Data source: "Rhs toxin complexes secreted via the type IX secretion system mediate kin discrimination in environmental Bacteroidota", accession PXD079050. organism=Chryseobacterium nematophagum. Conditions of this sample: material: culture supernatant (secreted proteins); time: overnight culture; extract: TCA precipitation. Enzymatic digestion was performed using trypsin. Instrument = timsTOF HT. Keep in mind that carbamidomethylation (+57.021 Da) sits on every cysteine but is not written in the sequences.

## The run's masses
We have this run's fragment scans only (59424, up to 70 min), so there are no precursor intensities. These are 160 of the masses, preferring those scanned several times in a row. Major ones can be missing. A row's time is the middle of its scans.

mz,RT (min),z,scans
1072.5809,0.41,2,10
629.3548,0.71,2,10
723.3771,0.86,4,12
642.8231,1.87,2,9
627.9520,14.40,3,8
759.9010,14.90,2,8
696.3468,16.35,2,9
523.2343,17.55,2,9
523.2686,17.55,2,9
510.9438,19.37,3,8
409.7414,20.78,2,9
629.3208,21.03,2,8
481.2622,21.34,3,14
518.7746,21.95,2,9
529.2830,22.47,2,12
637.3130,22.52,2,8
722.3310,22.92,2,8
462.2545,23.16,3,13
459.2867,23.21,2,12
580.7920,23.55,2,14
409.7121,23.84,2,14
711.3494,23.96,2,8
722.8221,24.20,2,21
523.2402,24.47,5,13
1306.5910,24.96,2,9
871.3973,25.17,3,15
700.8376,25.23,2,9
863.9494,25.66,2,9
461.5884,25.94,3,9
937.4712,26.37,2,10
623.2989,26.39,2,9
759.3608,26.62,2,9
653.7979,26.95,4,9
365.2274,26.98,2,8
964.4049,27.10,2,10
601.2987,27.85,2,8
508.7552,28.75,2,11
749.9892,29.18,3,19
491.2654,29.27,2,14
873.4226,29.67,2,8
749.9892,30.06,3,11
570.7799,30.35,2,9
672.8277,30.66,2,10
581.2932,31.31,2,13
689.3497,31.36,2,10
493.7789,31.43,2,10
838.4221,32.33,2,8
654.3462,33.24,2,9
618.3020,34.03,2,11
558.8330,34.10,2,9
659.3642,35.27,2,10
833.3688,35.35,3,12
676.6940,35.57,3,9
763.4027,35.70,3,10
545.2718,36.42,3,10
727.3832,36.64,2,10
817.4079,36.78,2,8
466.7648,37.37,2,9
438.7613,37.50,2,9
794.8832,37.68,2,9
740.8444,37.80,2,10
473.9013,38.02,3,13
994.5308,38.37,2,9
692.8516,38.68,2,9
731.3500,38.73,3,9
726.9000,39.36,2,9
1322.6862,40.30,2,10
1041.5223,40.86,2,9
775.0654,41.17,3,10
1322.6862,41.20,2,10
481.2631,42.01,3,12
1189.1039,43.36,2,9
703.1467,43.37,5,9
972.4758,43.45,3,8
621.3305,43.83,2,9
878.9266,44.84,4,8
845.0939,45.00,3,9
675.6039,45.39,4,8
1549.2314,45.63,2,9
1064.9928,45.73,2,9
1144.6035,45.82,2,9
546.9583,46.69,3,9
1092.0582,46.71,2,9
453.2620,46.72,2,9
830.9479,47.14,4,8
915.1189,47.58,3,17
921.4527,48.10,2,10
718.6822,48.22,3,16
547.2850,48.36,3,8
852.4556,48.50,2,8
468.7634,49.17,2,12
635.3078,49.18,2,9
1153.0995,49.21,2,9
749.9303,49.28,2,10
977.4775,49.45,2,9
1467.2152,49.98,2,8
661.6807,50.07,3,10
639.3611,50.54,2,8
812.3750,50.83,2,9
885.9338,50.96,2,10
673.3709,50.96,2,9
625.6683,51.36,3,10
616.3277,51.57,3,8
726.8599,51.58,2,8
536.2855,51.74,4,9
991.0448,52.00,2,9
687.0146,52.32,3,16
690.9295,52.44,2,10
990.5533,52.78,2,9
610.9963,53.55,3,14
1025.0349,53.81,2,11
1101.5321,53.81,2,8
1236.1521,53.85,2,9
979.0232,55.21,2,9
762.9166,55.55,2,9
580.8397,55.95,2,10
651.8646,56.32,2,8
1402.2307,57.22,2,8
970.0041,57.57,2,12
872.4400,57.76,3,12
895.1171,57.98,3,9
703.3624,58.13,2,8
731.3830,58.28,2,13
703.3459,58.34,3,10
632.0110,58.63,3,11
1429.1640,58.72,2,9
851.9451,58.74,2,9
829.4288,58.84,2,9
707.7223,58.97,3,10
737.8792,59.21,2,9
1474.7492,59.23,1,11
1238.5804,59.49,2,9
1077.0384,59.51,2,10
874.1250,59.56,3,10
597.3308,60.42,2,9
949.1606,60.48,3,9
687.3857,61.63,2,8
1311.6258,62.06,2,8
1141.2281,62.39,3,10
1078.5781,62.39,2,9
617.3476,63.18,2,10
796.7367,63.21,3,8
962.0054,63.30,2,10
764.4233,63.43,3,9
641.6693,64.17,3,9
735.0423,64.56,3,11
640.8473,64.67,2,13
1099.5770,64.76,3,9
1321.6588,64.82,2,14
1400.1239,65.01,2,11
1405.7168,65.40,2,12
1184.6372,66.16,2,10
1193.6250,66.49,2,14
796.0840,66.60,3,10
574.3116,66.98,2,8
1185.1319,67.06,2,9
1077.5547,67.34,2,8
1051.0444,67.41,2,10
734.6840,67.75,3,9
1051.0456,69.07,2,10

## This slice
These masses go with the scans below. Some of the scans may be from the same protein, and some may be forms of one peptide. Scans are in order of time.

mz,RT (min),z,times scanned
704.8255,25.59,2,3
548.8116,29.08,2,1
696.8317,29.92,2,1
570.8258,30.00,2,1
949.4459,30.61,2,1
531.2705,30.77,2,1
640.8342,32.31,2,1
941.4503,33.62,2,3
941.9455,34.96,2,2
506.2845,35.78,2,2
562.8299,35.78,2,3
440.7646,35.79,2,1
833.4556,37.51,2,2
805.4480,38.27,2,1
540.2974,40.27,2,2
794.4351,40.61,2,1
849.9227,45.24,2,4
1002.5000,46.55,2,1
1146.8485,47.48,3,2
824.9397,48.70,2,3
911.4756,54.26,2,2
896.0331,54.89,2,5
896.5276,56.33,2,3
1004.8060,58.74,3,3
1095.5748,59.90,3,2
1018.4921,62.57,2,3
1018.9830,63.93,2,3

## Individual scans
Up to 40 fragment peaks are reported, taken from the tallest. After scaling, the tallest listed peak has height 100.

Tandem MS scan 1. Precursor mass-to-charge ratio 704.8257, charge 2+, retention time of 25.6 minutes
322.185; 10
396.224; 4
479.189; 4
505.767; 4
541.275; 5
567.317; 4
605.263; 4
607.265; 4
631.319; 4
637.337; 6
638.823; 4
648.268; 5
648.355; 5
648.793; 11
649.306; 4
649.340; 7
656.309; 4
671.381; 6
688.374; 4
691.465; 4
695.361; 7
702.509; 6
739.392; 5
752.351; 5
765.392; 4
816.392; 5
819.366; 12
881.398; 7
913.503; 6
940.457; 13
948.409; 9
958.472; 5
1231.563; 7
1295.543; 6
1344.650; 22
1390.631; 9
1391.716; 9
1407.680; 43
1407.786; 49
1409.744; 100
Plausible peptides:
1. ISLM(+15.99)EYDQEHK (confidence 0.90)
Protein: NifU family protein (D1631_16100, A0A3M7L5M2)
Interpreted peaks: 541.275 is y4, 656.309 is y5 +D, 819.366 is y6 +Y, 948.409 is y7 +E, 1231.563 is y10-CH4SO

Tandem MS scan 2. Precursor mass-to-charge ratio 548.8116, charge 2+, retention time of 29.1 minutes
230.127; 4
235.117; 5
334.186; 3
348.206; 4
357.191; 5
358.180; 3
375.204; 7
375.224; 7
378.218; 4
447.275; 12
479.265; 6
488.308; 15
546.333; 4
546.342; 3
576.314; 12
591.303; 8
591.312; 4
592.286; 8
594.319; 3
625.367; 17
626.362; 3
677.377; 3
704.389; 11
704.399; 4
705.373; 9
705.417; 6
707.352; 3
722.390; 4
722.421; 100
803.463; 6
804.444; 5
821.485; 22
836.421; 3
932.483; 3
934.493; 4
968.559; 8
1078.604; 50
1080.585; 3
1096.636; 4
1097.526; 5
Plausible peptides:
1. QFVPHLVEK (confidence 0.99)
Protein: NifU family protein (D1631_16100, A0A3M7L5M2)
Interpreted peaks: 375.224 is y3 +VEK, 488.308 is y4 +L, 625.367 is y5 +H, 722.421 is y6 +P, 821.485 is y7 +V, 968.559 is y8 +F, 375.204 is b3 +QFV, 357.191 is b3-H2O, 358.180 is b3-NH3, 591.303 is b5-H2O, 592.286 is b5-NH3, 704.389 is b6-H2O, 705.373 is b6-NH3, 803.463 is b7-H2O, 804.444 is b7-NH3, 235.117 is internal PH, 334.186 is internal VPH, 348.206 is internal PHL, 447.275 is internal VPHL, 479.265 is internal HLVE, 576.314 is internal PHLVE

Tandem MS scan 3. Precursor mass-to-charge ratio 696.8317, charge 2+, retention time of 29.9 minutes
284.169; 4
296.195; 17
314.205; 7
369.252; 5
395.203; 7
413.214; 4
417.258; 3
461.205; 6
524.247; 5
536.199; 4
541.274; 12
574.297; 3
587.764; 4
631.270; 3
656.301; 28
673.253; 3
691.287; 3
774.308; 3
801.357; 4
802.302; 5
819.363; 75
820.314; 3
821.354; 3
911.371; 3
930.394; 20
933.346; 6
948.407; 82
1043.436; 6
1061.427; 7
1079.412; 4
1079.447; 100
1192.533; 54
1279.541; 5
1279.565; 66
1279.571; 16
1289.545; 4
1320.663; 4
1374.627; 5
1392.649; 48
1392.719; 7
Relative to scan 1, the neutral mass is about 15.99 Da lighter. Shared peaks include that scan's y4, y5, y6 and y7.
Plausible peptides:
1. ISLMEYDQEHK (confidence 0.99)
Protein: NifU family protein (D1631_16100, A0A3M7L5M2)
Interpreted peaks: 284.169 is y2 +HK, 413.214 is y3 +E, 541.274 is y4 +Q, 656.301 is y5 +D, 819.363 is y6 +Y, 948.407 is y7 +E, 1079.447 is y8 +M, 1192.533 is y9 +L, 1279.565 is y10 +S, 314.205 is b3 +ISL, 574.297 is b5 +ME, 395.203 is y3-H2O, 524.247 is y4-NH3, 801.357 is y6-H2O, 930.394 is y7-H2O, 587.764 is y9-H2O²⁺, 296.195 is b3-H2O, 1392.649 is precursor, 461.205 is internal SLME, 536.199 is internal EYDQ

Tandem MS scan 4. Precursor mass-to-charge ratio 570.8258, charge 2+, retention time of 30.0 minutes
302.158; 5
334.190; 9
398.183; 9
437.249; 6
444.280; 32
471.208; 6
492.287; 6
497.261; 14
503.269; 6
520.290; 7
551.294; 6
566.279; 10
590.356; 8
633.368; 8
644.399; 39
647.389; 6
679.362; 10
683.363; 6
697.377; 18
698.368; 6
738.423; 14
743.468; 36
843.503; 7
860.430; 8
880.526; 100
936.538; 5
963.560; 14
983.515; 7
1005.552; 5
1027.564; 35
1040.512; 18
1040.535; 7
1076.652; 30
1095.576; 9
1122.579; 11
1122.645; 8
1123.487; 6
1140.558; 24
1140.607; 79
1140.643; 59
Plausible peptides:
1. IM(+15.99)HVSLPISK (confidence 0.99)
Protein: VOC family protein (D1632_08865, A0A3M7LAD9)
Interpreted peaks: 444.280 is y4, 644.399 is y6 +SL, 743.468 is y7 +V, 880.526 is y8 +H, 1027.564 is y9 +M(+15.99), 398.183 is b3 +IM(+15.99)H, 497.261 is b4 +V, 697.377 is b6 +SL, 963.560 is y9-CH4SO, 334.190 is b3-CH4SO, 520.290 is b5-CH4SO, 566.279 is b5-H2O, 679.362 is b6-H2O, 1140.643 is precursor, 437.249 is internal HVSL

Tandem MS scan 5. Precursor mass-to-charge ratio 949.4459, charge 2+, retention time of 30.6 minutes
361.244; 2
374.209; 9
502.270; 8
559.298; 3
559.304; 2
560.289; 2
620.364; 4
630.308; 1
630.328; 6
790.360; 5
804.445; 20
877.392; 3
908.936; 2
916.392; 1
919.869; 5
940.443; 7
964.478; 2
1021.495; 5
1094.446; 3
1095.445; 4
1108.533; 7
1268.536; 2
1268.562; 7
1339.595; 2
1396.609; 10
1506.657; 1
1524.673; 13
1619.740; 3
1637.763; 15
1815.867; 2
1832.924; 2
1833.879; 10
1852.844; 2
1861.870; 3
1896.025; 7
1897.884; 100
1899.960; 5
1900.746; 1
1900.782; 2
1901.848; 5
Plausible peptides:
1. M(+15.99)LLQGACSGCPSSTATLK (confidence 0.99)
Protein: NifU family protein (D1631_16100, A0A3M7L5M2)
Interpreted peaks: 361.244 is y3 +TLK, 620.364 is y6 +STA, 804.445 is y8 +PS, 964.478 is y9 +C, 1021.495 is y10 +G, 1108.533 is y11 +S, 1268.562 is y12 +C, 1339.595 is y13 +A, 1396.609 is y14 +G, 1524.673 is y15 +Q, 1637.763 is y16 +L, 374.209 is b3 +M(+15.99)LL, 502.270 is b4 +Q, 559.298 is b5 +G, 630.328 is b6 +A, 790.360 is b7 +C, 877.392 is b8 +S, 1094.446 is b10 +GC, 1506.657 is y15-H2O, 1619.740 is y16-H2O, 916.392 is b9-H2O, 940.443 is precursor-H2O²⁺, 1897.884 is precursor

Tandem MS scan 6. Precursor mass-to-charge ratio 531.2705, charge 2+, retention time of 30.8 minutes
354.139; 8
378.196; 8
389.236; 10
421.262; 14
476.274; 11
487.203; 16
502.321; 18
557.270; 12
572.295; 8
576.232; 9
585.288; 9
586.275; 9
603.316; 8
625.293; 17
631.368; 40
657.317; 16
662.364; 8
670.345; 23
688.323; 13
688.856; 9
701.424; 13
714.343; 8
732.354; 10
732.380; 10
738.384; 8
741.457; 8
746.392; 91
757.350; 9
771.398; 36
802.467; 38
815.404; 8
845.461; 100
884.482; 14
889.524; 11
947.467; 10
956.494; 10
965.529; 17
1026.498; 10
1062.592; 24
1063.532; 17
Plausible peptides:
1. SEVDEIEIK (confidence 0.99)
Protein: 4-hydroxy-tetrahydrodipicolinate reductase (dapB, A0A3M7L7R7)
Interpreted peaks: 389.236 is y3 +EIK, 502.321 is y4 +I, 631.368 is y5 +E, 746.392 is y6 +D, 845.461 is y7 +V, 956.494 is y8-H2O, 487.203 is internal DEIE

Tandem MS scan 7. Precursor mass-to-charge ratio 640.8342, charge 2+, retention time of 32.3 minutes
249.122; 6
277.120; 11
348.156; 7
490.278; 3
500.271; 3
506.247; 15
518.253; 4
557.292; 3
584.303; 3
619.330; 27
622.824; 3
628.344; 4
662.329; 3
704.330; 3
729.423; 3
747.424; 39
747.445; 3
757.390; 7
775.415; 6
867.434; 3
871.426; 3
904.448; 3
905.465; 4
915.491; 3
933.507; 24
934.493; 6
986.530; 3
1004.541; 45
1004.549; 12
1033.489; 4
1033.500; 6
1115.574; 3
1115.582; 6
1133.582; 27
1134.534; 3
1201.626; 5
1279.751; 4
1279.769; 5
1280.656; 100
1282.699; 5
Plausible peptides:
1. FEAWKLEETK (confidence 0.99)
Protein: 4-hydroxy-tetrahydrodipicolinate reductase (dapB, A0A3M7L7R7)
Interpreted peaks: 506.247 is y4, 619.330 is y5 +L, 747.424 is y6 +K, 933.507 is y7 +W, 1004.541 is y8 +A, 1133.582 is y9 +E, 277.120 is b2 +FE, 348.156 is b3 +A, 662.329 is b5 +WK, 775.415 is b6 +L, 904.448 is b7 +E, 1033.500 is b8 +E, 1134.534 is b9 +T, 729.423 is y6-H2O, 915.491 is y7-H2O, 986.530 is y8-H2O, 1115.574 is y9-H2O, 249.122 is a2, 1280.656 is precursor, 500.271 is internal KLEE

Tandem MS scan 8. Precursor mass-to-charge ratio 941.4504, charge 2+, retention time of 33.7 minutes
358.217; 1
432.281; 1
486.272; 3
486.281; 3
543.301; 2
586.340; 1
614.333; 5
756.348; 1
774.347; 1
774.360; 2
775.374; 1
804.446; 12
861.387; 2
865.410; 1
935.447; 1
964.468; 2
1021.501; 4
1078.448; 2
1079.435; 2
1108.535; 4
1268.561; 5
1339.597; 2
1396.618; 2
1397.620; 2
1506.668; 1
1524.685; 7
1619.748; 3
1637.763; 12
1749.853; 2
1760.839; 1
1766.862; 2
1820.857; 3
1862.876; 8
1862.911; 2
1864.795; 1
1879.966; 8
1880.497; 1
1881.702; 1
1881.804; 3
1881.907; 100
Relative to scan 5, this peptide measures about 15.99 Da lighter. The peaks in common include that scan's y9, y10, y11, y12, y13, y14, y15 and y16. Moved by the same mass: that scan's b3 to 358.217, b4 to 486.272, b5 to 543.301, b6 to 614.333, b7 to 774.360.
Plausible peptides:
1. MLLQGACSGCPSSTATLK (confidence 0.99)
Protein: NifU family protein (D1631_16100, A0A3M7L5M2)
Interpreted peaks: 432.281 is y4, 804.446 is y8, 964.468 is y9 +C, 1021.501 is y10 +G, 1108.535 is y11 +S, 1268.561 is y12 +C, 1339.597 is y13 +A, 1396.618 is y14 +G, 1524.685 is y15 +Q, 1637.763 is y16 +L, 358.217 is b3 +MLL, 486.272 is b4 +Q, 543.301 is b5 +G, 614.333 is b6 +A, 774.360 is b7 +C, 861.387 is b8 +S, 1078.448 is b10 +GC, 1506.668 is y15-H2O, 1619.748 is y16-H2O, 756.348 is b7-H2O, 586.340 is a6, 1397.620 is y14 M+1

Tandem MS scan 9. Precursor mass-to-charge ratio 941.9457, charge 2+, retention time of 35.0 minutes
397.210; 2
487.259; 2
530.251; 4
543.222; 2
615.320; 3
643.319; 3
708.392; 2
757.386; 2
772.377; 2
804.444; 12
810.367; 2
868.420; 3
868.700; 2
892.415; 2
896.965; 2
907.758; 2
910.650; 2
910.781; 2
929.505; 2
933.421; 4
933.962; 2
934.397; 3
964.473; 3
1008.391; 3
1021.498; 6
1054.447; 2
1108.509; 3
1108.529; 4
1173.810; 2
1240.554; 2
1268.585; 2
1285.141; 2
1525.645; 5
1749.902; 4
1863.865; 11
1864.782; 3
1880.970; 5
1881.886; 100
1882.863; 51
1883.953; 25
Relative to scan 8, the neutral mass is about 0.99 Da heavier. The peaks in common include scan 8's y8, y9, y10 and y11. Shifted by that mass: scan 8's b4 to 487.259, b6 to 615.320, y15 to 1525.645.
Plausible peptides:
1. MLLQ(+0.98)GACSGCPSSTATLK (confidence 0.90)
Protein: NifU family protein (D1631_16100, A0A3M7L5M2)
Interpreted peaks: 804.444 is y8, 964.473 is y9 +C, 1021.498 is y10 +G, 1108.529 is y11 +S, 1525.645 is y15, 487.259 is b4, 615.320 is b6 +GA, 933.421 is precursor-NH3²⁺, 1882.863 is precursor

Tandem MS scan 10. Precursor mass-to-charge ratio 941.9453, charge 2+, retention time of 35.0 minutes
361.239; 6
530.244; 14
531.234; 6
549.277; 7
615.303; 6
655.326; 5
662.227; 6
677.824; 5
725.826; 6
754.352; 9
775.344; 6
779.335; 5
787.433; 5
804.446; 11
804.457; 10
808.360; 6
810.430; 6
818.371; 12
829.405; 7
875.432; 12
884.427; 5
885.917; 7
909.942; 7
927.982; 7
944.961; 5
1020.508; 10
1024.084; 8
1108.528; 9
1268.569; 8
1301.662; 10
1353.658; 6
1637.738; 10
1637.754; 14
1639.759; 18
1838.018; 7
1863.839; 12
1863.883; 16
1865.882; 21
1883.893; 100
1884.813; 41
Plausible peptides:
1. MLLQ(+0.98)GACSGCPSSTATLK (confidence 0.30)
2. MLLQGACSGCPSSTATLK via the M+1 peak (confidence 0.25)
The extra dalton could be deamidation or an isotope peak.
Protein: NifU family protein (D1631_16100, A0A3M7L5M2), if the peptide is right
Interpreted peaks, assuming the first: 361.239 is y3 +TLK, 804.446 is y8, 1108.528 is y11 +SGC, 1268.569 is y12 +C, 775.344 is b7, 787.433 is y8-NH3

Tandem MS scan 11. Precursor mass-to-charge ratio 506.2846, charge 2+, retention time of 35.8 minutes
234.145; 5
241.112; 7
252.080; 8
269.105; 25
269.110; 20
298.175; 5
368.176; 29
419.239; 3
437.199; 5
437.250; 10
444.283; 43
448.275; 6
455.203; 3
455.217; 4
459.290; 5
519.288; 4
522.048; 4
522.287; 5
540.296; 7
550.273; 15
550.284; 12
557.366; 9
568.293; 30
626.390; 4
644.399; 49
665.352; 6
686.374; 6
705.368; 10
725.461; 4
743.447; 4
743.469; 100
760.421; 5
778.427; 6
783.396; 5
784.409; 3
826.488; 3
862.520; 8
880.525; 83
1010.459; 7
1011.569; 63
Compared with scan 4, the neutral mass is about 129.08 Da lighter. The peaks in common include that scan's y4, y6, y7 and y8. Shifted by that mass: scan 4's b3 to 269.105 (b2 here), b4 to 368.176 (b3 here), b6 to 568.293 (b5 here).
Plausible peptides:
1. MHVSLPISK (confidence 0.99)
Protein: VOC family protein (D1632_08865, A0A3M7LAD9)
Interpreted peaks: 234.145 is y2 +SK, 444.283 is y4 +PI, 557.366 is y5 +L, 644.399 is y6 +S, 743.469 is y7 +V, 880.525 is y8 +H, 269.105 is b2 +MH, 368.176 is b3 +V, 455.203 is b4 +S, 568.293 is b5 +L, 665.352 is b6 +P, 778.427 is b7 +I, 626.390 is y6-H2O, 725.461 is y7-H2O, 862.520 is y8-H2O, 437.199 is b4-H2O, 550.284 is b5-H2O, 760.421 is b7-H2O, 241.112 is a2, 540.296 is a5, 1011.569 is precursor, 298.175 is internal SLP, 437.250 is internal HVSL

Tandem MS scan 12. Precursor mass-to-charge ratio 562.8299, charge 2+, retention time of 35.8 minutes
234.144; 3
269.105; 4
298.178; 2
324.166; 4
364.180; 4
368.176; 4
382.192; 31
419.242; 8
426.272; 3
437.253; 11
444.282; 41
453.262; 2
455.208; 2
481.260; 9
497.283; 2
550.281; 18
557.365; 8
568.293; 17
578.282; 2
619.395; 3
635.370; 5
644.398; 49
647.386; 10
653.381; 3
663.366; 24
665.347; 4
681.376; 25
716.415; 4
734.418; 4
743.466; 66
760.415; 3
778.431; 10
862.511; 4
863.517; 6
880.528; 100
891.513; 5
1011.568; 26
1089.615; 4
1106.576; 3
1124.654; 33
Relative to scan 4, the neutral mass is about 15.99 Da lighter. Recurring here: scan 4's y4, y6, y7 and y8. Shifted by that mass: that scan's b3 to 382.192, b4 to 481.260, b6 to 681.376, y9 to 1011.568.
Plausible peptides:
1. IMHVSLPISK (confidence 0.99)
Protein: VOC family protein (D1632_08865, A0A3M7LAD9)
Interpreted peaks: 234.144 is y2 +SK, 444.282 is y4 +PI, 557.365 is y5 +L, 644.398 is y6 +S, 743.466 is y7 +V, 880.528 is y8 +H, 1011.568 is y9 +M, 382.192 is b3 +IMH, 481.260 is b4 +V, 568.293 is b5 +S, 681.376 is b6 +L, 778.431 is b7 +P, 891.513 is b8 +I, 426.272 is y4-H2O, 862.511 is y8-H2O, 497.283 is y9-H2O²⁺, 364.180 is b3-H2O, 550.281 is b5-H2O, 663.366 is b6-H2O, 760.415 is b7-H2O, 437.253 is b8-H2O²⁺, 453.262 is a4, 653.381 is a6, 863.517 is a8, 1124.654 is precursor, 269.105 is internal MH, 298.178 is internal SLP, 324.166 is internal HVS, 368.176 is internal MHV, 455.208 is internal MHVS

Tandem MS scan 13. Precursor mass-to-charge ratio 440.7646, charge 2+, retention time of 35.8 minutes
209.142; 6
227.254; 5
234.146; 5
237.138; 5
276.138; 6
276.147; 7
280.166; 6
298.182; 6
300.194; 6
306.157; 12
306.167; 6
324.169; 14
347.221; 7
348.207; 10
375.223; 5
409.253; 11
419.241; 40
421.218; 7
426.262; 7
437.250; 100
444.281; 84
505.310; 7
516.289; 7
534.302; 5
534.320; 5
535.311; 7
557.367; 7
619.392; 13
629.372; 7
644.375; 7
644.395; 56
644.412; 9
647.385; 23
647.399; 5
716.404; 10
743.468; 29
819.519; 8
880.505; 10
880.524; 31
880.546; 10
Against scan 11, this peptide measures about 131.04 Da lighter. The peaks in common include scan 11's y2, y4, y5, y6 and y7. Shifted by that mass: scan 11's b3 to 237.138 (b2 here), b4 to 324.169 (b3 here), b5 to 437.250 (b4 here), b6 to 534.302 (b5 here), b7 to 647.385 (b6 here).
Plausible peptides:
1. HVSLPISK (confidence 0.99)
Protein: VOC family protein (D1632_08865, A0A3M7LAD9)
Interpreted peaks: 234.146 is y2 +SK, 444.281 is y4 +PI, 557.367 is y5 +L, 644.395 is y6 +S, 743.468 is y7 +V, 237.138 is b2 +HV, 324.169 is b3 +S, 437.250 is b4 +L, 534.302 is b5 +P, 647.385 is b6 +I, 306.157 is b3-H2O, 419.241 is b4-H2O, 516.289 is b5-H2O, 629.372 is b6-H2O, 716.404 is b7-H2O, 209.142 is a2, 409.253 is a4, 619.392 is a6, 880.524 is precursor, 300.194 is internal VSL

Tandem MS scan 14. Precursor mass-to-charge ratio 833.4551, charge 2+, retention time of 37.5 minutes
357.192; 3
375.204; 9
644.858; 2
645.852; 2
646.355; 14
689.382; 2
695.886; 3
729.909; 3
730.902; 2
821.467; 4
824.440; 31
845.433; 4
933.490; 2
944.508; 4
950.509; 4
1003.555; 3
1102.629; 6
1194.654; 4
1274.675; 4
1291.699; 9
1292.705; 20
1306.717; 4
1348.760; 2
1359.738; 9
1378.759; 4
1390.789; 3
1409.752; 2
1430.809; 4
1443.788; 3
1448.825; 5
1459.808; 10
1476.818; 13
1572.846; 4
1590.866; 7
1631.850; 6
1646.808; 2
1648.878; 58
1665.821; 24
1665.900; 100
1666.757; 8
Against scan 2, the neutral mass is about 569.29 Da heavier. Recurring here: that scan's b3. Shifted by that mass: that scan's y3 to 944.508 (y9 here), y5 to 1194.654 (y11 here), y6 to 1291.699 (y12 here), y7 to 1390.789 (y13 here).
Plausible peptides:
1. QFVPHLVEKVEAVNG (confidence 0.99)
Protein: NifU family protein (D1631_16100, A0A3M7L5M2)
Interpreted peaks: 845.433 is y8, 944.508 is y9 +V, 1194.654 is y11 +HL, 1291.699 is y12 +P, 646.355 is y12²⁺, 1390.789 is y13 +V, 695.886 is y13²⁺, 375.204 is b3 +QFV, 821.467 is b7, 950.509 is b8 +E, 1306.717 is b11 +KVE, 689.382 is b12²⁺ +A, 1476.818 is b13 +V, 1590.866 is b14 +N, 1274.675 is y12-NH3, 357.192 is b3-H2O, 933.490 is b8-NH3, 644.858 is b11-H2O²⁺, 1359.738 is b12-H2O, 1459.808 is b13-NH3, 729.909 is b13-H2O²⁺, 1572.846 is b14-H2O, 1448.825 is a13, 824.440 is precursor-H2O²⁺, 1665.900 is precursor

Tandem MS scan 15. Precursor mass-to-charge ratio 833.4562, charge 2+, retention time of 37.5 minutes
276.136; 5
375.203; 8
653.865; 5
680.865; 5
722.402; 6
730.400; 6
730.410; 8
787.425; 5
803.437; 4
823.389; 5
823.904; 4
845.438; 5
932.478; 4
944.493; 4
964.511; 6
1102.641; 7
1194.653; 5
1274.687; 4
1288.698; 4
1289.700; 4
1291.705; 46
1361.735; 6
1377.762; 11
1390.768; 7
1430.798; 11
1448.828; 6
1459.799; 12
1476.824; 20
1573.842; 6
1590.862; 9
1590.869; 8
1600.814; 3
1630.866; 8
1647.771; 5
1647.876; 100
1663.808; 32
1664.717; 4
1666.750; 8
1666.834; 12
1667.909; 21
Same precursor as scan 14 and at about the same time. The peaks in common include that scan's b3, b13, b14, y8, y9, y11, y12 and y13.
Plausible peptides:
1. QFVPHLVEKVEAVNG (confidence 0.99)
Protein: NifU family protein (D1631_16100, A0A3M7L5M2)
Interpreted peaks: 845.438 is y8, 944.493 is y9 +V, 1194.653 is y11 +HL, 1291.705 is y12 +P, 1390.768 is y13 +V, 276.136 is b2 +QF, 375.203 is b3 +V, 722.402 is b6 +PHL, 653.865 is b11²⁺, 1377.762 is b12 +A, 1476.824 is b13 +V, 1590.862 is b14 +N, 1274.687 is y12-NH3, 1288.698 is b11-H2O, 1289.700 is b11-NH3, 680.865 is b12-NH3²⁺, 1459.799 is b13-NH3, 730.400 is b13-NH3²⁺, 1573.842 is b14-NH3, 787.425 is b14-NH3²⁺, 1448.828 is a13

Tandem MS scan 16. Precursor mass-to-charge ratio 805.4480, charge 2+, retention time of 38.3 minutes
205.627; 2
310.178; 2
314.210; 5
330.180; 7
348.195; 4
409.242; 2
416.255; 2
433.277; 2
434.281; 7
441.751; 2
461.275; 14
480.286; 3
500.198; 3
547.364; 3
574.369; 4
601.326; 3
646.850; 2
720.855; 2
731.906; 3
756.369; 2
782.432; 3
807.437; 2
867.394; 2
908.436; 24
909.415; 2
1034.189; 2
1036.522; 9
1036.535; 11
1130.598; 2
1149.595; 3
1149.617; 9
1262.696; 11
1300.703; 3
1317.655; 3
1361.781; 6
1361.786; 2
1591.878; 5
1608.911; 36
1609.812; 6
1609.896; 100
Plausible peptides:
1. FTVIIKPTDDAVYK (confidence 0.99)
Protein: Biopolymer transporter ExbD (D1631_17605, A0A3M7L7X5)
Interpreted peaks: 310.178 is y2 +YK, 409.242 is y3 +V, 480.286 is y4 +A, 908.436 is y8, 1036.535 is y9 +K, 1149.617 is y10 +I, 1262.696 is y11 +I, 1361.781 is y12 +V, 731.906 is y13²⁺ +T, 348.195 is b3 +FTV, 461.275 is b4 +I, 574.369 is b5 +I, 1130.598 is b10, 601.326 is b11²⁺ +A, 1300.703 is b12 +V, 330.180 is b3-H2O, 314.210 is internal TVI, 500.198 is internal PTDDA

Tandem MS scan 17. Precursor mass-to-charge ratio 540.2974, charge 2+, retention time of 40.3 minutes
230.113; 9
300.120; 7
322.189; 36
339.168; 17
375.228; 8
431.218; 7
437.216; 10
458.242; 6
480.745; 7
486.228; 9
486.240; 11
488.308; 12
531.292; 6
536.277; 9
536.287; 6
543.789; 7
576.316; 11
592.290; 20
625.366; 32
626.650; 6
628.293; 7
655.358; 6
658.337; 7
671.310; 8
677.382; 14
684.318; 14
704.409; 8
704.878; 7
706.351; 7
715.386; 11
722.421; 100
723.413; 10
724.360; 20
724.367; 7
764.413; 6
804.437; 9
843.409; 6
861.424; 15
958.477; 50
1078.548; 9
Relative to scan 2, the neutral mass is about 17.03 Da lighter. Recurring here: scan 2's y3, y4, y5 and y6.
Plausible peptides:
1. (-17.03)-QFVPHLVEK (confidence 0.99)
Protein: NifU family protein (D1631_16100, A0A3M7L5M2)
Interpreted peaks: 375.228 is y3 +VEK, 488.308 is y4 +L, 625.366 is y5 +H, 722.421 is y6 +P, 592.290 is b5, 804.437 is b7 +LV, 704.409 is y6-H2O, 437.216 is b4-H2O, 458.242 is b8-H2O²⁺, 531.292 is precursor-H2O²⁺, 576.316 is internal PHLVE

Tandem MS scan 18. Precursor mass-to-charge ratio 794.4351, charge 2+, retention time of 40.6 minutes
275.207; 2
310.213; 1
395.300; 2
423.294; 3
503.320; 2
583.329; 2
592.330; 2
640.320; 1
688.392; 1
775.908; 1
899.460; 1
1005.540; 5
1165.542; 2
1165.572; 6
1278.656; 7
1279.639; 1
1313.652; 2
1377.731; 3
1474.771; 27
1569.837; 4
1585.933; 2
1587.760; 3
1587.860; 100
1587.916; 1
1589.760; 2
Plausible peptides:
1. IPVICGTTGWLDKK (confidence 0.99)
Protein: 4-hydroxy-tetrahydrodipicolinate reductase (dapB, A0A3M7L7R7)
Interpreted peaks: 275.207 is y2 +KK, 503.320 is y4 +LD, 1005.540 is y9, 1165.572 is y10 +C, 1278.656 is y11 +I, 1377.731 is y12 +V, 1474.771 is y13 +P, 310.213 is b3 +IPV, 423.294 is b4 +I, 583.329 is b5 +C, 899.460 is b9, 1313.652 is b12 +WLD, 395.300 is a4, 1587.860 is precursor

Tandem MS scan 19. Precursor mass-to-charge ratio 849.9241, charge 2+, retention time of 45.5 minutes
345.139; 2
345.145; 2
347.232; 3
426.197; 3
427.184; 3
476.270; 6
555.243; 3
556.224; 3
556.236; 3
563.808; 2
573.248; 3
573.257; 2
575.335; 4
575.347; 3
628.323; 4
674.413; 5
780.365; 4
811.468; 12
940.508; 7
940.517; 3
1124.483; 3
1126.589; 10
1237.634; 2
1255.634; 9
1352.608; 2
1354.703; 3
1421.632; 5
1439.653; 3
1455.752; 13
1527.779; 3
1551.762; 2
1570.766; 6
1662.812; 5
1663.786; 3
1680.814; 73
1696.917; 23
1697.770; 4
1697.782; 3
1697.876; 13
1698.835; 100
Plausible peptides:
1. QDTVEWEHVVESLK (confidence 0.99)
Protein: NifU family protein (D1631_16100, A0A3M7L5M2)
Interpreted peaks: 347.232 is y3 +SLK, 476.270 is y4 +E, 575.335 is y5 +V, 674.413 is y6 +V, 811.468 is y7 +H, 940.508 is y8 +E, 1126.589 is y9 +W, 563.808 is y9²⁺, 1255.634 is y10 +E, 628.323 is y10²⁺, 1354.703 is y11 +V, 1455.752 is y12 +T, 1570.766 is y13 +D, 345.139 is b3 +QDT, 573.248 is b5 +VE, 1124.483 is b9, 1352.608 is b11 +VE, 1439.653 is b12 +S, 1237.634 is y10-H2O, 426.197 is b4-H2O, 427.184 is b4-NH3, 555.243 is b5-H2O, 556.224 is b5-NH3, 1421.632 is b12-H2O, 1698.835 is precursor

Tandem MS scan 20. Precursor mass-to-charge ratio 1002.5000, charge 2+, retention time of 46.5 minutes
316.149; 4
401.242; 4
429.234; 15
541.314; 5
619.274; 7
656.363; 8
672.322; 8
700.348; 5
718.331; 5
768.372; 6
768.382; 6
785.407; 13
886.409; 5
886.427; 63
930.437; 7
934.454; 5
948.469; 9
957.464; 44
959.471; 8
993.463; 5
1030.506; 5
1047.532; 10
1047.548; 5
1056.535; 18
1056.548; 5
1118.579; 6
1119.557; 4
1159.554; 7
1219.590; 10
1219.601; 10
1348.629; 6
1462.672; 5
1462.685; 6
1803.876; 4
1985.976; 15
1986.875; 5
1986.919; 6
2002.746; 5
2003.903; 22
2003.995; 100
Plausible peptides:
1. ISDILNEYVAPAVENDGGK (confidence 0.99)
Protein: NifU family protein (D1631_16100, A0A3M7L5M2)
Interpreted peaks: 619.274 is y6, 718.331 is y7 +V, 886.427 is y9 +PA, 957.464 is y10 +A, 1056.535 is y11 +V, 1219.601 is y12 +Y, 1348.629 is y13 +E, 1462.685 is y14 +N, 1803.876 is y17 +DIL, 316.149 is b3 +ISD, 429.234 is b4 +I, 656.363 is b6 +LN, 785.407 is b7 +E, 948.469 is b8 +Y, 1047.532 is b9 +V, 1118.579 is b10 +A, 768.382 is b7-NH3, 1030.506 is b9-NH3, 401.242 is a4, 2003.995 is precursor

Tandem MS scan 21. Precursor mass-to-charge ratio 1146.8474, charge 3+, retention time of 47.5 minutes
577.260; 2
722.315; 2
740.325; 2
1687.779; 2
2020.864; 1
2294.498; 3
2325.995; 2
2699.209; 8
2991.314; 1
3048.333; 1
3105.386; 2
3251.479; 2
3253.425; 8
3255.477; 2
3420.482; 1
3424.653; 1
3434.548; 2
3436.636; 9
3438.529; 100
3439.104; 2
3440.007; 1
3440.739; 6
Plausible peptides:
1. SVFGGEYPYIGTFGEM(+15.99)PPTDGQEISEEDKDK (confidence 0.90)
Protein: VOC family protein (D1632_08865, A0A3M7LAD9)
Interpreted peaks: 1687.779 is y15, 2020.864 is y18 +GEM(+15.99), 2325.995 is y21 +GTF, 2699.209 is y24 +PYI, 2991.314 is y26 +EY, 3048.333 is y27 +G, 577.260 is b6, 740.325 is b7 +Y, 722.315 is b7-H2O, 3438.529 is precursor

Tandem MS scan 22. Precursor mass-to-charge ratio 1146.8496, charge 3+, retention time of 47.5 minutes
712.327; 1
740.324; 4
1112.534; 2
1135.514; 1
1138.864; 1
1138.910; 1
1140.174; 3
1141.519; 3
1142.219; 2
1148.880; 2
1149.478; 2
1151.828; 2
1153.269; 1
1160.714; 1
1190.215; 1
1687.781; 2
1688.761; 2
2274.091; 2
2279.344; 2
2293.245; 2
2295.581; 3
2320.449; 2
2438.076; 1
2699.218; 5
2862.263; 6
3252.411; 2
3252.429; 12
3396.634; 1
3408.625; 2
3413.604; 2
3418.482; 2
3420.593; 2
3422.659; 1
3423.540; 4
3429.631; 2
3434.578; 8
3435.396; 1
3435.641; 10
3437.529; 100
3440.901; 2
Same precursor as scan 21 and at about the same time. Recurring here: that scan's b7, y15 and y24.
Plausible peptides:
1. SVFGGEYPYIGTFGEM(+15.99)PPTDGQEISEEDKDK (confidence 0.60)
Protein: VOC family protein (D1632_08865, A0A3M7LAD9), if the peptide is right
Interpreted peaks: 1687.781 is y15, 2699.218 is y24, 2862.263 is y25 +Y, 3252.429 is y29, 740.324 is b7

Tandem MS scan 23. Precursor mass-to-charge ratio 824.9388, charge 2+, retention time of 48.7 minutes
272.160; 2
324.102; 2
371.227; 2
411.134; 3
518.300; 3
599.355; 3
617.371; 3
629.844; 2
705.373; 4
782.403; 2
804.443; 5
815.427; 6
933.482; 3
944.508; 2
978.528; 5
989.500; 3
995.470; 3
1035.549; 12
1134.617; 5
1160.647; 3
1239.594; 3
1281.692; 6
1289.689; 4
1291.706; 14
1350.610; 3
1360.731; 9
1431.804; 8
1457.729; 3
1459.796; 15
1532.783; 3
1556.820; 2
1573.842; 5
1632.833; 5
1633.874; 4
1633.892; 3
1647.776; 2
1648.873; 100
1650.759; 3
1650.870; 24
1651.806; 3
Relative to scan 14, this peptide measures about 17.03 Da lighter. Recurring here: scan 14's y9 and y12. Moved by the same mass: scan 14's b7 to 804.443, b8 to 933.482, b11 to 1289.689, b13 to 1459.796, b14 to 1573.842.
Plausible peptides:
1. (-17.03)-QFVPHLVEKVEAVNG (confidence 0.99)
Protein: NifU family protein (D1631_16100, A0A3M7L5M2)
Interpreted peaks: 944.508 is y9, 1291.706 is y12 +PHL, 705.373 is b6, 804.443 is b7 +V, 933.482 is b8 +E, 1160.647 is b10 +KV, 1289.689 is b11 +E, 1360.731 is b12 +A, 1459.796 is b13 +V, 1573.842 is b14 +N, 1556.820 is b14-NH3, 1431.804 is a13, 1648.873 is precursor

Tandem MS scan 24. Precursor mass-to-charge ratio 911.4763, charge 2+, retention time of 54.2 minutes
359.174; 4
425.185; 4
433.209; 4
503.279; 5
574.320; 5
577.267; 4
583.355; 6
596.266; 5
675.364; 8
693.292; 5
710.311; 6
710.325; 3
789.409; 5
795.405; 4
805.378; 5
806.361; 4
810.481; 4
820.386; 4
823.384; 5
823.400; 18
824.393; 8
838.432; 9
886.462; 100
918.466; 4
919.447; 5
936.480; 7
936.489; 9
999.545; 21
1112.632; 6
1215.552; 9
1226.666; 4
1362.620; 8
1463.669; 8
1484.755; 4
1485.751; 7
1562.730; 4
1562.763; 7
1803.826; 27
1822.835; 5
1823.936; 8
Plausible peptides:
1. FVADYNLIPGSLELDR (confidence 0.90)
Protein: NifU family protein (D1631_16100, A0A3M7L5M2)
Interpreted peaks: 789.409 is y7, 886.462 is y8 +P, 999.545 is y9 +I, 1112.632 is y10 +L, 1226.666 is y11 +N, 433.209 is b4, 596.266 is b5 +Y, 710.311 is b6 +N, 823.400 is b7 +L, 936.480 is b8 +I, 693.292 is b6-NH3, 805.378 is b7-H2O, 806.361 is b7-NH3, 918.466 is b8-H2O, 919.447 is b8-NH3, 795.405 is a7
Likely also present: QMVTFDDFYTAIENK [z=2] - 359.174 is b3, 503.279 is y4, 574.320 is y5, 675.364 is y6, 838.432 is y7, 1215.552 is y10, 1362.620 is y11, 1463.669 is y12, 1562.730 is y13

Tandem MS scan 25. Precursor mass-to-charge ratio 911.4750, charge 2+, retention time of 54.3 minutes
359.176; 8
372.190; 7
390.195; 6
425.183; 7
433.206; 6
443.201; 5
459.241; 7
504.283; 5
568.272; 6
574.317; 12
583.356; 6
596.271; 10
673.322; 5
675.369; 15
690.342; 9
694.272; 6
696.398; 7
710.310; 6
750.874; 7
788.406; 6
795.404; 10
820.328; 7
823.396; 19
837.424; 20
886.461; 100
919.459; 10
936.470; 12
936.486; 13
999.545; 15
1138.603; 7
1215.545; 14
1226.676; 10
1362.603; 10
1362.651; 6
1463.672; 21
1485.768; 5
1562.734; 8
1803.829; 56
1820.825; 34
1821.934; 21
The same precursor as scan 24 and at about the same time. Shared peaks include scan 24's b4, b5, b6, b7, b8, y8, y9 and y11.
Plausible peptides:
1. FVADYNLIPGSLELDR (confidence 0.90)
Protein: NifU family protein (D1631_16100, A0A3M7L5M2)
Interpreted peaks: 886.461 is y8, 999.545 is y9 +I, 1226.676 is y11 +NL, 788.406 is y14²⁺ +ADY, 433.206 is b4, 596.271 is b5 +Y, 710.310 is b6 +N, 823.396 is b7 +L, 936.486 is b8 +I, 919.459 is b8-NH3, 568.272 is a5, 795.404 is a7, 1821.934 is precursor, 504.283 is internal YNLI
Likely also present: QMVTFDDFYTAIENK [z=2] - 359.176 is b3, 390.195 is y3, 574.317 is y5, 675.369 is y6, 1215.545 is y10, 1463.672 is y12, 1562.734 is y13

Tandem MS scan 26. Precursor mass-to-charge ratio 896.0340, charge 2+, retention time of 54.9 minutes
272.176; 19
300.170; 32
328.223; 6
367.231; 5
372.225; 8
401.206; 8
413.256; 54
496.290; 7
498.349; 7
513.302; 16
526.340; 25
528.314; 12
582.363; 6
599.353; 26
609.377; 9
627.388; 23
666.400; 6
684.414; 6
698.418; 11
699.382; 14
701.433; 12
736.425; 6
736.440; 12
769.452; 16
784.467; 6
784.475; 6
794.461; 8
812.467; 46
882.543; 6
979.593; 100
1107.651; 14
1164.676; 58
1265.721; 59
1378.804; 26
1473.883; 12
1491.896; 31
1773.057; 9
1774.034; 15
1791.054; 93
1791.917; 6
Plausible peptides:
1. WILLTGQPIAVAGVQPK (confidence 0.99)
Protein: Rieske domain-containing protein (D1631_00695, A0A3M7TC62)
Interpreted peaks: 372.225 is y3 +QPK, 528.314 is y5 +GV, 599.353 is y6 +A, 698.418 is y7 +V, 769.452 is y8 +A, 882.543 is y9 +I, 979.593 is y10 +P, 1107.651 is y11 +Q, 1164.676 is y12 +G, 1265.721 is y13 +T, 1378.804 is y14 +L, 1491.896 is y15 +L, 300.170 is b2 +WI, 413.256 is b3 +L, 526.340 is b4 +L, 627.388 is b5 +T, 684.414 is b6 +G, 812.467 is b7 +Q, 1473.883 is y15-H2O, 609.377 is b5-H2O, 666.400 is b6-H2O, 794.461 is b7-H2O, 272.176 is a2, 784.475 is a7, 1791.054 is precursor, 328.223 is internal LLT

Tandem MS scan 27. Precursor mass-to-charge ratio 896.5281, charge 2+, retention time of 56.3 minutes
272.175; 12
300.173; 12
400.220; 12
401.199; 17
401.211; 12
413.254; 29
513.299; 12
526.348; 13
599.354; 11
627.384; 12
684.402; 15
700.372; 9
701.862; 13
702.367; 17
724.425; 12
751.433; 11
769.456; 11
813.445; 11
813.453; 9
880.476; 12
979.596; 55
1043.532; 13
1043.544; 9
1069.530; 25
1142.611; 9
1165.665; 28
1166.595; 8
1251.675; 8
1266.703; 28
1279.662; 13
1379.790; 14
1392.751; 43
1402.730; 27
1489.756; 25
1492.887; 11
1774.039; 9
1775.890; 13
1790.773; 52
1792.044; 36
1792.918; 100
Compared with scan 26, this peptide measures about 0.99 Da heavier. Recurring here: scan 26's b2, b3, b4, b5, b6, y6, y8 and y10. Moved by the same mass: scan 26's b7 to 813.453, y12 to 1165.665, y13 to 1266.703, y14 to 1379.790, y15 to 1492.887.
Plausible peptides:
1. WILLTGQ(+0.98)PIAVAGVQPK (confidence 0.98)
Protein: Rieske domain-containing protein (D1631_00695, A0A3M7TC62)
Interpreted peaks: 599.354 is y6, 769.456 is y8 +AV, 979.596 is y10 +PI, 1165.665 is y12 +GQ(+0.98), 1266.703 is y13 +T, 1379.790 is y14 +L, 1492.887 is y15 +L, 300.173 is b2 +WI, 413.254 is b3 +L, 526.348 is b4 +L, 627.384 is b5 +T, 684.402 is b6 +G, 813.453 is b7 +Q(+0.98), 272.175 is a2, 1792.044 is precursor

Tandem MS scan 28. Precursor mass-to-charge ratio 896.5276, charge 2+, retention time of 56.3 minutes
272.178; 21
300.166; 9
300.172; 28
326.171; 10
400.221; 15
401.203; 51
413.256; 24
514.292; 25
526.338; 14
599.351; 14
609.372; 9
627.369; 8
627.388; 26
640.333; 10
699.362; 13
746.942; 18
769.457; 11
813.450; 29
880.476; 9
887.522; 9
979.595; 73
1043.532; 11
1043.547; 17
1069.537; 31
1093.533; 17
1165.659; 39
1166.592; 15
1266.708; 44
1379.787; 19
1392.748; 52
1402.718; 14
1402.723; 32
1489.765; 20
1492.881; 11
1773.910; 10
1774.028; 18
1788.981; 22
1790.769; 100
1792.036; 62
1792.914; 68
Same precursor as scan 27 and at about the same time. Shared peaks include scan 27's b7, y6, y8, y10, y12, y13, y14 and y15.
Plausible peptides:
1. WILLTGQ(+0.98)PIAVAGVQPK (confidence 0.90)
Protein: Rieske domain-containing protein (D1631_00695, A0A3M7TC62)
Interpreted peaks: 599.351 is y6, 769.457 is y8 +AV, 979.595 is y10 +PI, 1165.659 is y12 +GQ(+0.98), 1266.708 is y13 +T, 1379.787 is y14 +L, 1492.881 is y15 +L, 746.942 is y15²⁺, 300.172 is b2 +WI, 413.256 is b3 +L, 526.338 is b4 +L, 627.388 is b5 +T, 813.450 is b7 +GQ(+0.98), 609.372 is b5-H2O, 272.178 is a2, 887.522 is precursor-H2O²⁺, 1792.036 is precursor, 401.203 is internal LTGQ(+0.98)

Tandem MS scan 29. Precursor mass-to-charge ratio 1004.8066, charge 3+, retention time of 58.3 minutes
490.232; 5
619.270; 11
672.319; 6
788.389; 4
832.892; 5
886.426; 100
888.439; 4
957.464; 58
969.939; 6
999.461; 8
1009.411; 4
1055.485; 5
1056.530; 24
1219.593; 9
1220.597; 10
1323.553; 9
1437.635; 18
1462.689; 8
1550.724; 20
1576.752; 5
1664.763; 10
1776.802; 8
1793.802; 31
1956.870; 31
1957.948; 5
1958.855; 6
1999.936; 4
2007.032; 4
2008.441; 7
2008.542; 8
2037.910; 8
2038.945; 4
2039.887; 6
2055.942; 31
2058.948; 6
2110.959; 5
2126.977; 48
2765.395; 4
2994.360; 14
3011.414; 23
Relative to scan 20, this peptide measures about 1008.41 Da heavier. The peaks in common include that scan's y6, y9, y10, y11, y12 and y14. Shifted by that mass: that scan's b4 to 1437.635 (b12 here), b6 to 1664.763 (b14 here), b7 to 1793.802 (b15 here), b8 to 1956.870 (b16 here), b9 to 2055.942 (b17 here).
Plausible peptides:
1. DYTEDEQKISDILNEYVAPAVENDGGK (confidence 0.90)
Protein: NifU family protein (D1631_16100, A0A3M7L5M2)
Interpreted peaks: 490.232 is y5, 619.270 is y6 +E, 886.426 is y9 +PAV, 957.464 is y10 +A, 1056.530 is y11 +V, 1219.593 is y12 +Y, 1462.689 is y14 +NE, 788.389 is y15²⁺ +L, 1009.411 is b8, 1437.635 is b12, 1550.724 is b13 +L, 1664.763 is b14 +N, 832.892 is b14²⁺, 1793.802 is b15 +E, 1956.870 is b16 +Y, 2055.942 is b17 +V, 2126.977 is b18 +A, 1776.802 is b15-NH3, 969.939 is b16-H2O²⁺, 2037.910 is b17-H2O, 1055.485 is b18-NH3²⁺, 1220.597 is y12 M+1

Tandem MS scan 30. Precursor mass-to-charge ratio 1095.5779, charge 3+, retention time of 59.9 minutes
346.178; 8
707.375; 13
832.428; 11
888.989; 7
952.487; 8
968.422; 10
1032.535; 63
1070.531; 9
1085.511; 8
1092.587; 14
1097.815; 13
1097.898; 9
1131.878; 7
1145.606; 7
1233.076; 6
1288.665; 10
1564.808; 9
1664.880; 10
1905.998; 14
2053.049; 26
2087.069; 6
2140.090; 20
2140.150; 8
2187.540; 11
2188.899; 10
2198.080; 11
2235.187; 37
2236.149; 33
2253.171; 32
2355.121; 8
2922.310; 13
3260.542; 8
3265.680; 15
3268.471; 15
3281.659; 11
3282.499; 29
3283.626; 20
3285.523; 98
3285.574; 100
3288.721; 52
Plausible peptides:
1. LKETPTAGNLNNPDVVIEFSLPEVAFENVK (confidence 0.90)
Protein: 4-hydroxy-tetrahydrodipicolinate reductase (dapB, A0A3M7L7R7)
Interpreted peaks: 707.375 is y6, 1032.535 is y9 +PEV, 1145.606 is y10 +L, 1564.808 is b15, 832.428 is b16²⁺ +V, 888.989 is b17²⁺ +I, 1905.998 is b18 +E, 2053.049 is b19 +F, 2140.090 is b20 +S, 1070.531 is b20²⁺, 2253.171 is b21 +L, 2235.187 is b21-H2O, 2236.149 is b21-NH3

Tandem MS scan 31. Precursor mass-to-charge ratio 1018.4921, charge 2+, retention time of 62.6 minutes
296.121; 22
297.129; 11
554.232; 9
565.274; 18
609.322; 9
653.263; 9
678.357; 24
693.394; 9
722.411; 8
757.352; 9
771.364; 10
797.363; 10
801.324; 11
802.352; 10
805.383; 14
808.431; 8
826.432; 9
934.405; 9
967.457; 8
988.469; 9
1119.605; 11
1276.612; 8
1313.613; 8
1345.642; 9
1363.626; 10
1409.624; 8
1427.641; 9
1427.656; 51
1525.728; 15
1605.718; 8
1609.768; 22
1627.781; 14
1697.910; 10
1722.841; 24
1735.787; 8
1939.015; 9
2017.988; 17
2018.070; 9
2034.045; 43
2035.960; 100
Plausible peptides:
1. TYPYNYDPVSNILSIYN (confidence 0.90)
Protein: Rieske domain-containing protein (D1631_00695, A0A3M7TC62)
Interpreted peaks: 296.121 is y2 +YN, 609.322 is y5 +LSI, 722.411 is y6 +I, 1119.605 is y10, 802.352 is b6, 1427.641 is b12, 1627.781 is b14 +LS, 1409.624 is b12-H2O, 1609.768 is b14-H2O, 1722.841 is b15-H2O, 2035.960 is precursor

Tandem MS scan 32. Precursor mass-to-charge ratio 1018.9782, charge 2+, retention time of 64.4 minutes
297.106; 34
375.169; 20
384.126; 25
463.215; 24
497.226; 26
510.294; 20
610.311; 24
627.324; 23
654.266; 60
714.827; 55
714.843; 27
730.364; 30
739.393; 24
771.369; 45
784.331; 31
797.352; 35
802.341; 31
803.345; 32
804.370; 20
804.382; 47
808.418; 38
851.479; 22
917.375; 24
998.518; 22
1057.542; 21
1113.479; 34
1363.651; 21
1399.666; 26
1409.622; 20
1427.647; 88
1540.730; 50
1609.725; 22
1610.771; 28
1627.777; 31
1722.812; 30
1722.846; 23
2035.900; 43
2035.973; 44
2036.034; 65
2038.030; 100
Relative to scan 31, the neutral mass is about 0.97 Da heavier. Recurring here: scan 31's b6, b12 and b14.
Plausible peptides:
1. TYPYNYDPVSNILSIYN(+0.98) (confidence 0.90)
Protein: Rieske domain-containing protein (D1631_00695, A0A3M7TC62)
Interpreted peaks: 297.106 is y2 +YN(+0.98), 497.226 is y4 +SI, 610.311 is y5 +L, 802.341 is b6, 917.375 is b7 +D, 1113.479 is b9 +PV, 1427.647 is b12 +SNI, 1540.730 is b13 +L, 1627.777 is b14 +S, 784.331 is b6-H2O, 1409.622 is b12-H2O, 1609.725 is b14-H2O, 1722.846 is b15-H2O, 375.169 is internal PYN

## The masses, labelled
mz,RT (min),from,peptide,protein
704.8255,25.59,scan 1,ISLM(+15.99)EYDQEHK,NifU family protein (A0A3M7L5M2)
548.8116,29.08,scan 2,QFVPHLVEK,NifU family protein (A0A3M7L5M2)
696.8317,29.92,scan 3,ISLMEYDQEHK,NifU family protein (A0A3M7L5M2)
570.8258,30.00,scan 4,IM(+15.99)HVSLPISK,VOC family protein (A0A3M7LAD9)
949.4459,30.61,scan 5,M(+15.99)LLQGACSGCPSSTATLK,NifU family protein (A0A3M7L5M2)
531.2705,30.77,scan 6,SEVDEIEIK,dapB
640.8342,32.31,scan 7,FEAWKLEETK,dapB
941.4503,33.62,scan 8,MLLQGACSGCPSSTATLK,NifU family protein (A0A3M7L5M2)
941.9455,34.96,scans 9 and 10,MLLQ(+0.98)GACSGCPSSTATLK,NifU family protein (A0A3M7L5M2)
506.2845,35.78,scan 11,MHVSLPISK,VOC family protein (A0A3M7LAD9)
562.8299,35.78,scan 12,IMHVSLPISK,VOC family protein (A0A3M7LAD9)
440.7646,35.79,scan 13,HVSLPISK,VOC family protein (A0A3M7LAD9)
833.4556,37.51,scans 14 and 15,QFVPHLVEKVEAVNG,NifU family protein (A0A3M7L5M2)
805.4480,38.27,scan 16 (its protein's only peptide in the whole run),FTVIIKPTDDAVYK,Biopolymer transporter ExbD (A0A3M7L7X5) (rests on one peptide)
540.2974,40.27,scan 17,(-17.03)-QFVPHLVEK,NifU family protein (A0A3M7L5M2)
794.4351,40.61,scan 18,IPVICGTTGWLDKK,dapB
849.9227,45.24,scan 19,QDTVEWEHVVESLK,NifU family protein (A0A3M7L5M2)
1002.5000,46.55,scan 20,ISDILNEYVAPAVENDGGK,NifU family protein (A0A3M7L5M2)
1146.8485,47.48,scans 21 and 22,SVFGGEYPYIGTFGEM(+15.99)PPTDGQEISEEDKDK,VOC family protein (A0A3M7LAD9)
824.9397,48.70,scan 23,(-17.03)-QFVPHLVEKVEAVNG,NifU family protein (A0A3M7L5M2)
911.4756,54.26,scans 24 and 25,FVADYNLIPGSLELDR,NifU family protein (A0A3M7L5M2)
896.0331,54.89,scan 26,WILLTGQPIAVAGVQPK,Rieske domain-containing protein (A0A3M7TC62)
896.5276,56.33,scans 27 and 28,WILLTGQ(+0.98)PIAVAGVQPK,Rieske domain-containing protein (A0A3M7TC62)
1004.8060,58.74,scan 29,DYTEDEQKISDILNEYVAPAVENDGGK,NifU family protein (A0A3M7L5M2)
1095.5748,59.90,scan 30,LKETPTAGNLNNPDVVIEFSLPEVAFENVK,dapB
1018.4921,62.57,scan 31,TYPYNYDPVSNILSIYN,Rieske domain-containing protein (A0A3M7TC62)
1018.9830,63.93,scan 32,TYPYNYDPVSNILSIYN(+0.98),Rieske domain-containing protein (A0A3M7TC62)

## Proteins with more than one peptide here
- Scans 1, 2, 3, 5, 8, 9, 14, 15, 17, 19, 20, 23, 24, 25 and 29: 8 peptides of NifU family protein (D1631_16100, A0A3M7L5M2). These scans cover residues 17-32, 66-79, 211-248, 252-269 and 278-292 of its 292 residues. Scan 10 may belong here too.
- Scans 4, 11, 12, 13 and 21: 4 peptides of VOC family protein (D1632_08865, A0A3M7LAD9). These scans cover residues 23-63 of its 149 residues. Scan 22 may belong here too.
- Scans 6, 7, 18 and 30: 4 peptides of 4-hydroxy-tetrahydrodipicolinate reductase (dapB, A0A3M7L7R7). These scans cover residues 30-59, 66-79, 157-166 and 190-198 of its 233 residues.
- Scans 26, 27, 28, 31 and 32: 2 peptides of Rieske domain-containing protein (D1631_00695, A0A3M7TC62). These scans cover residues 116-149 of its 149 residues.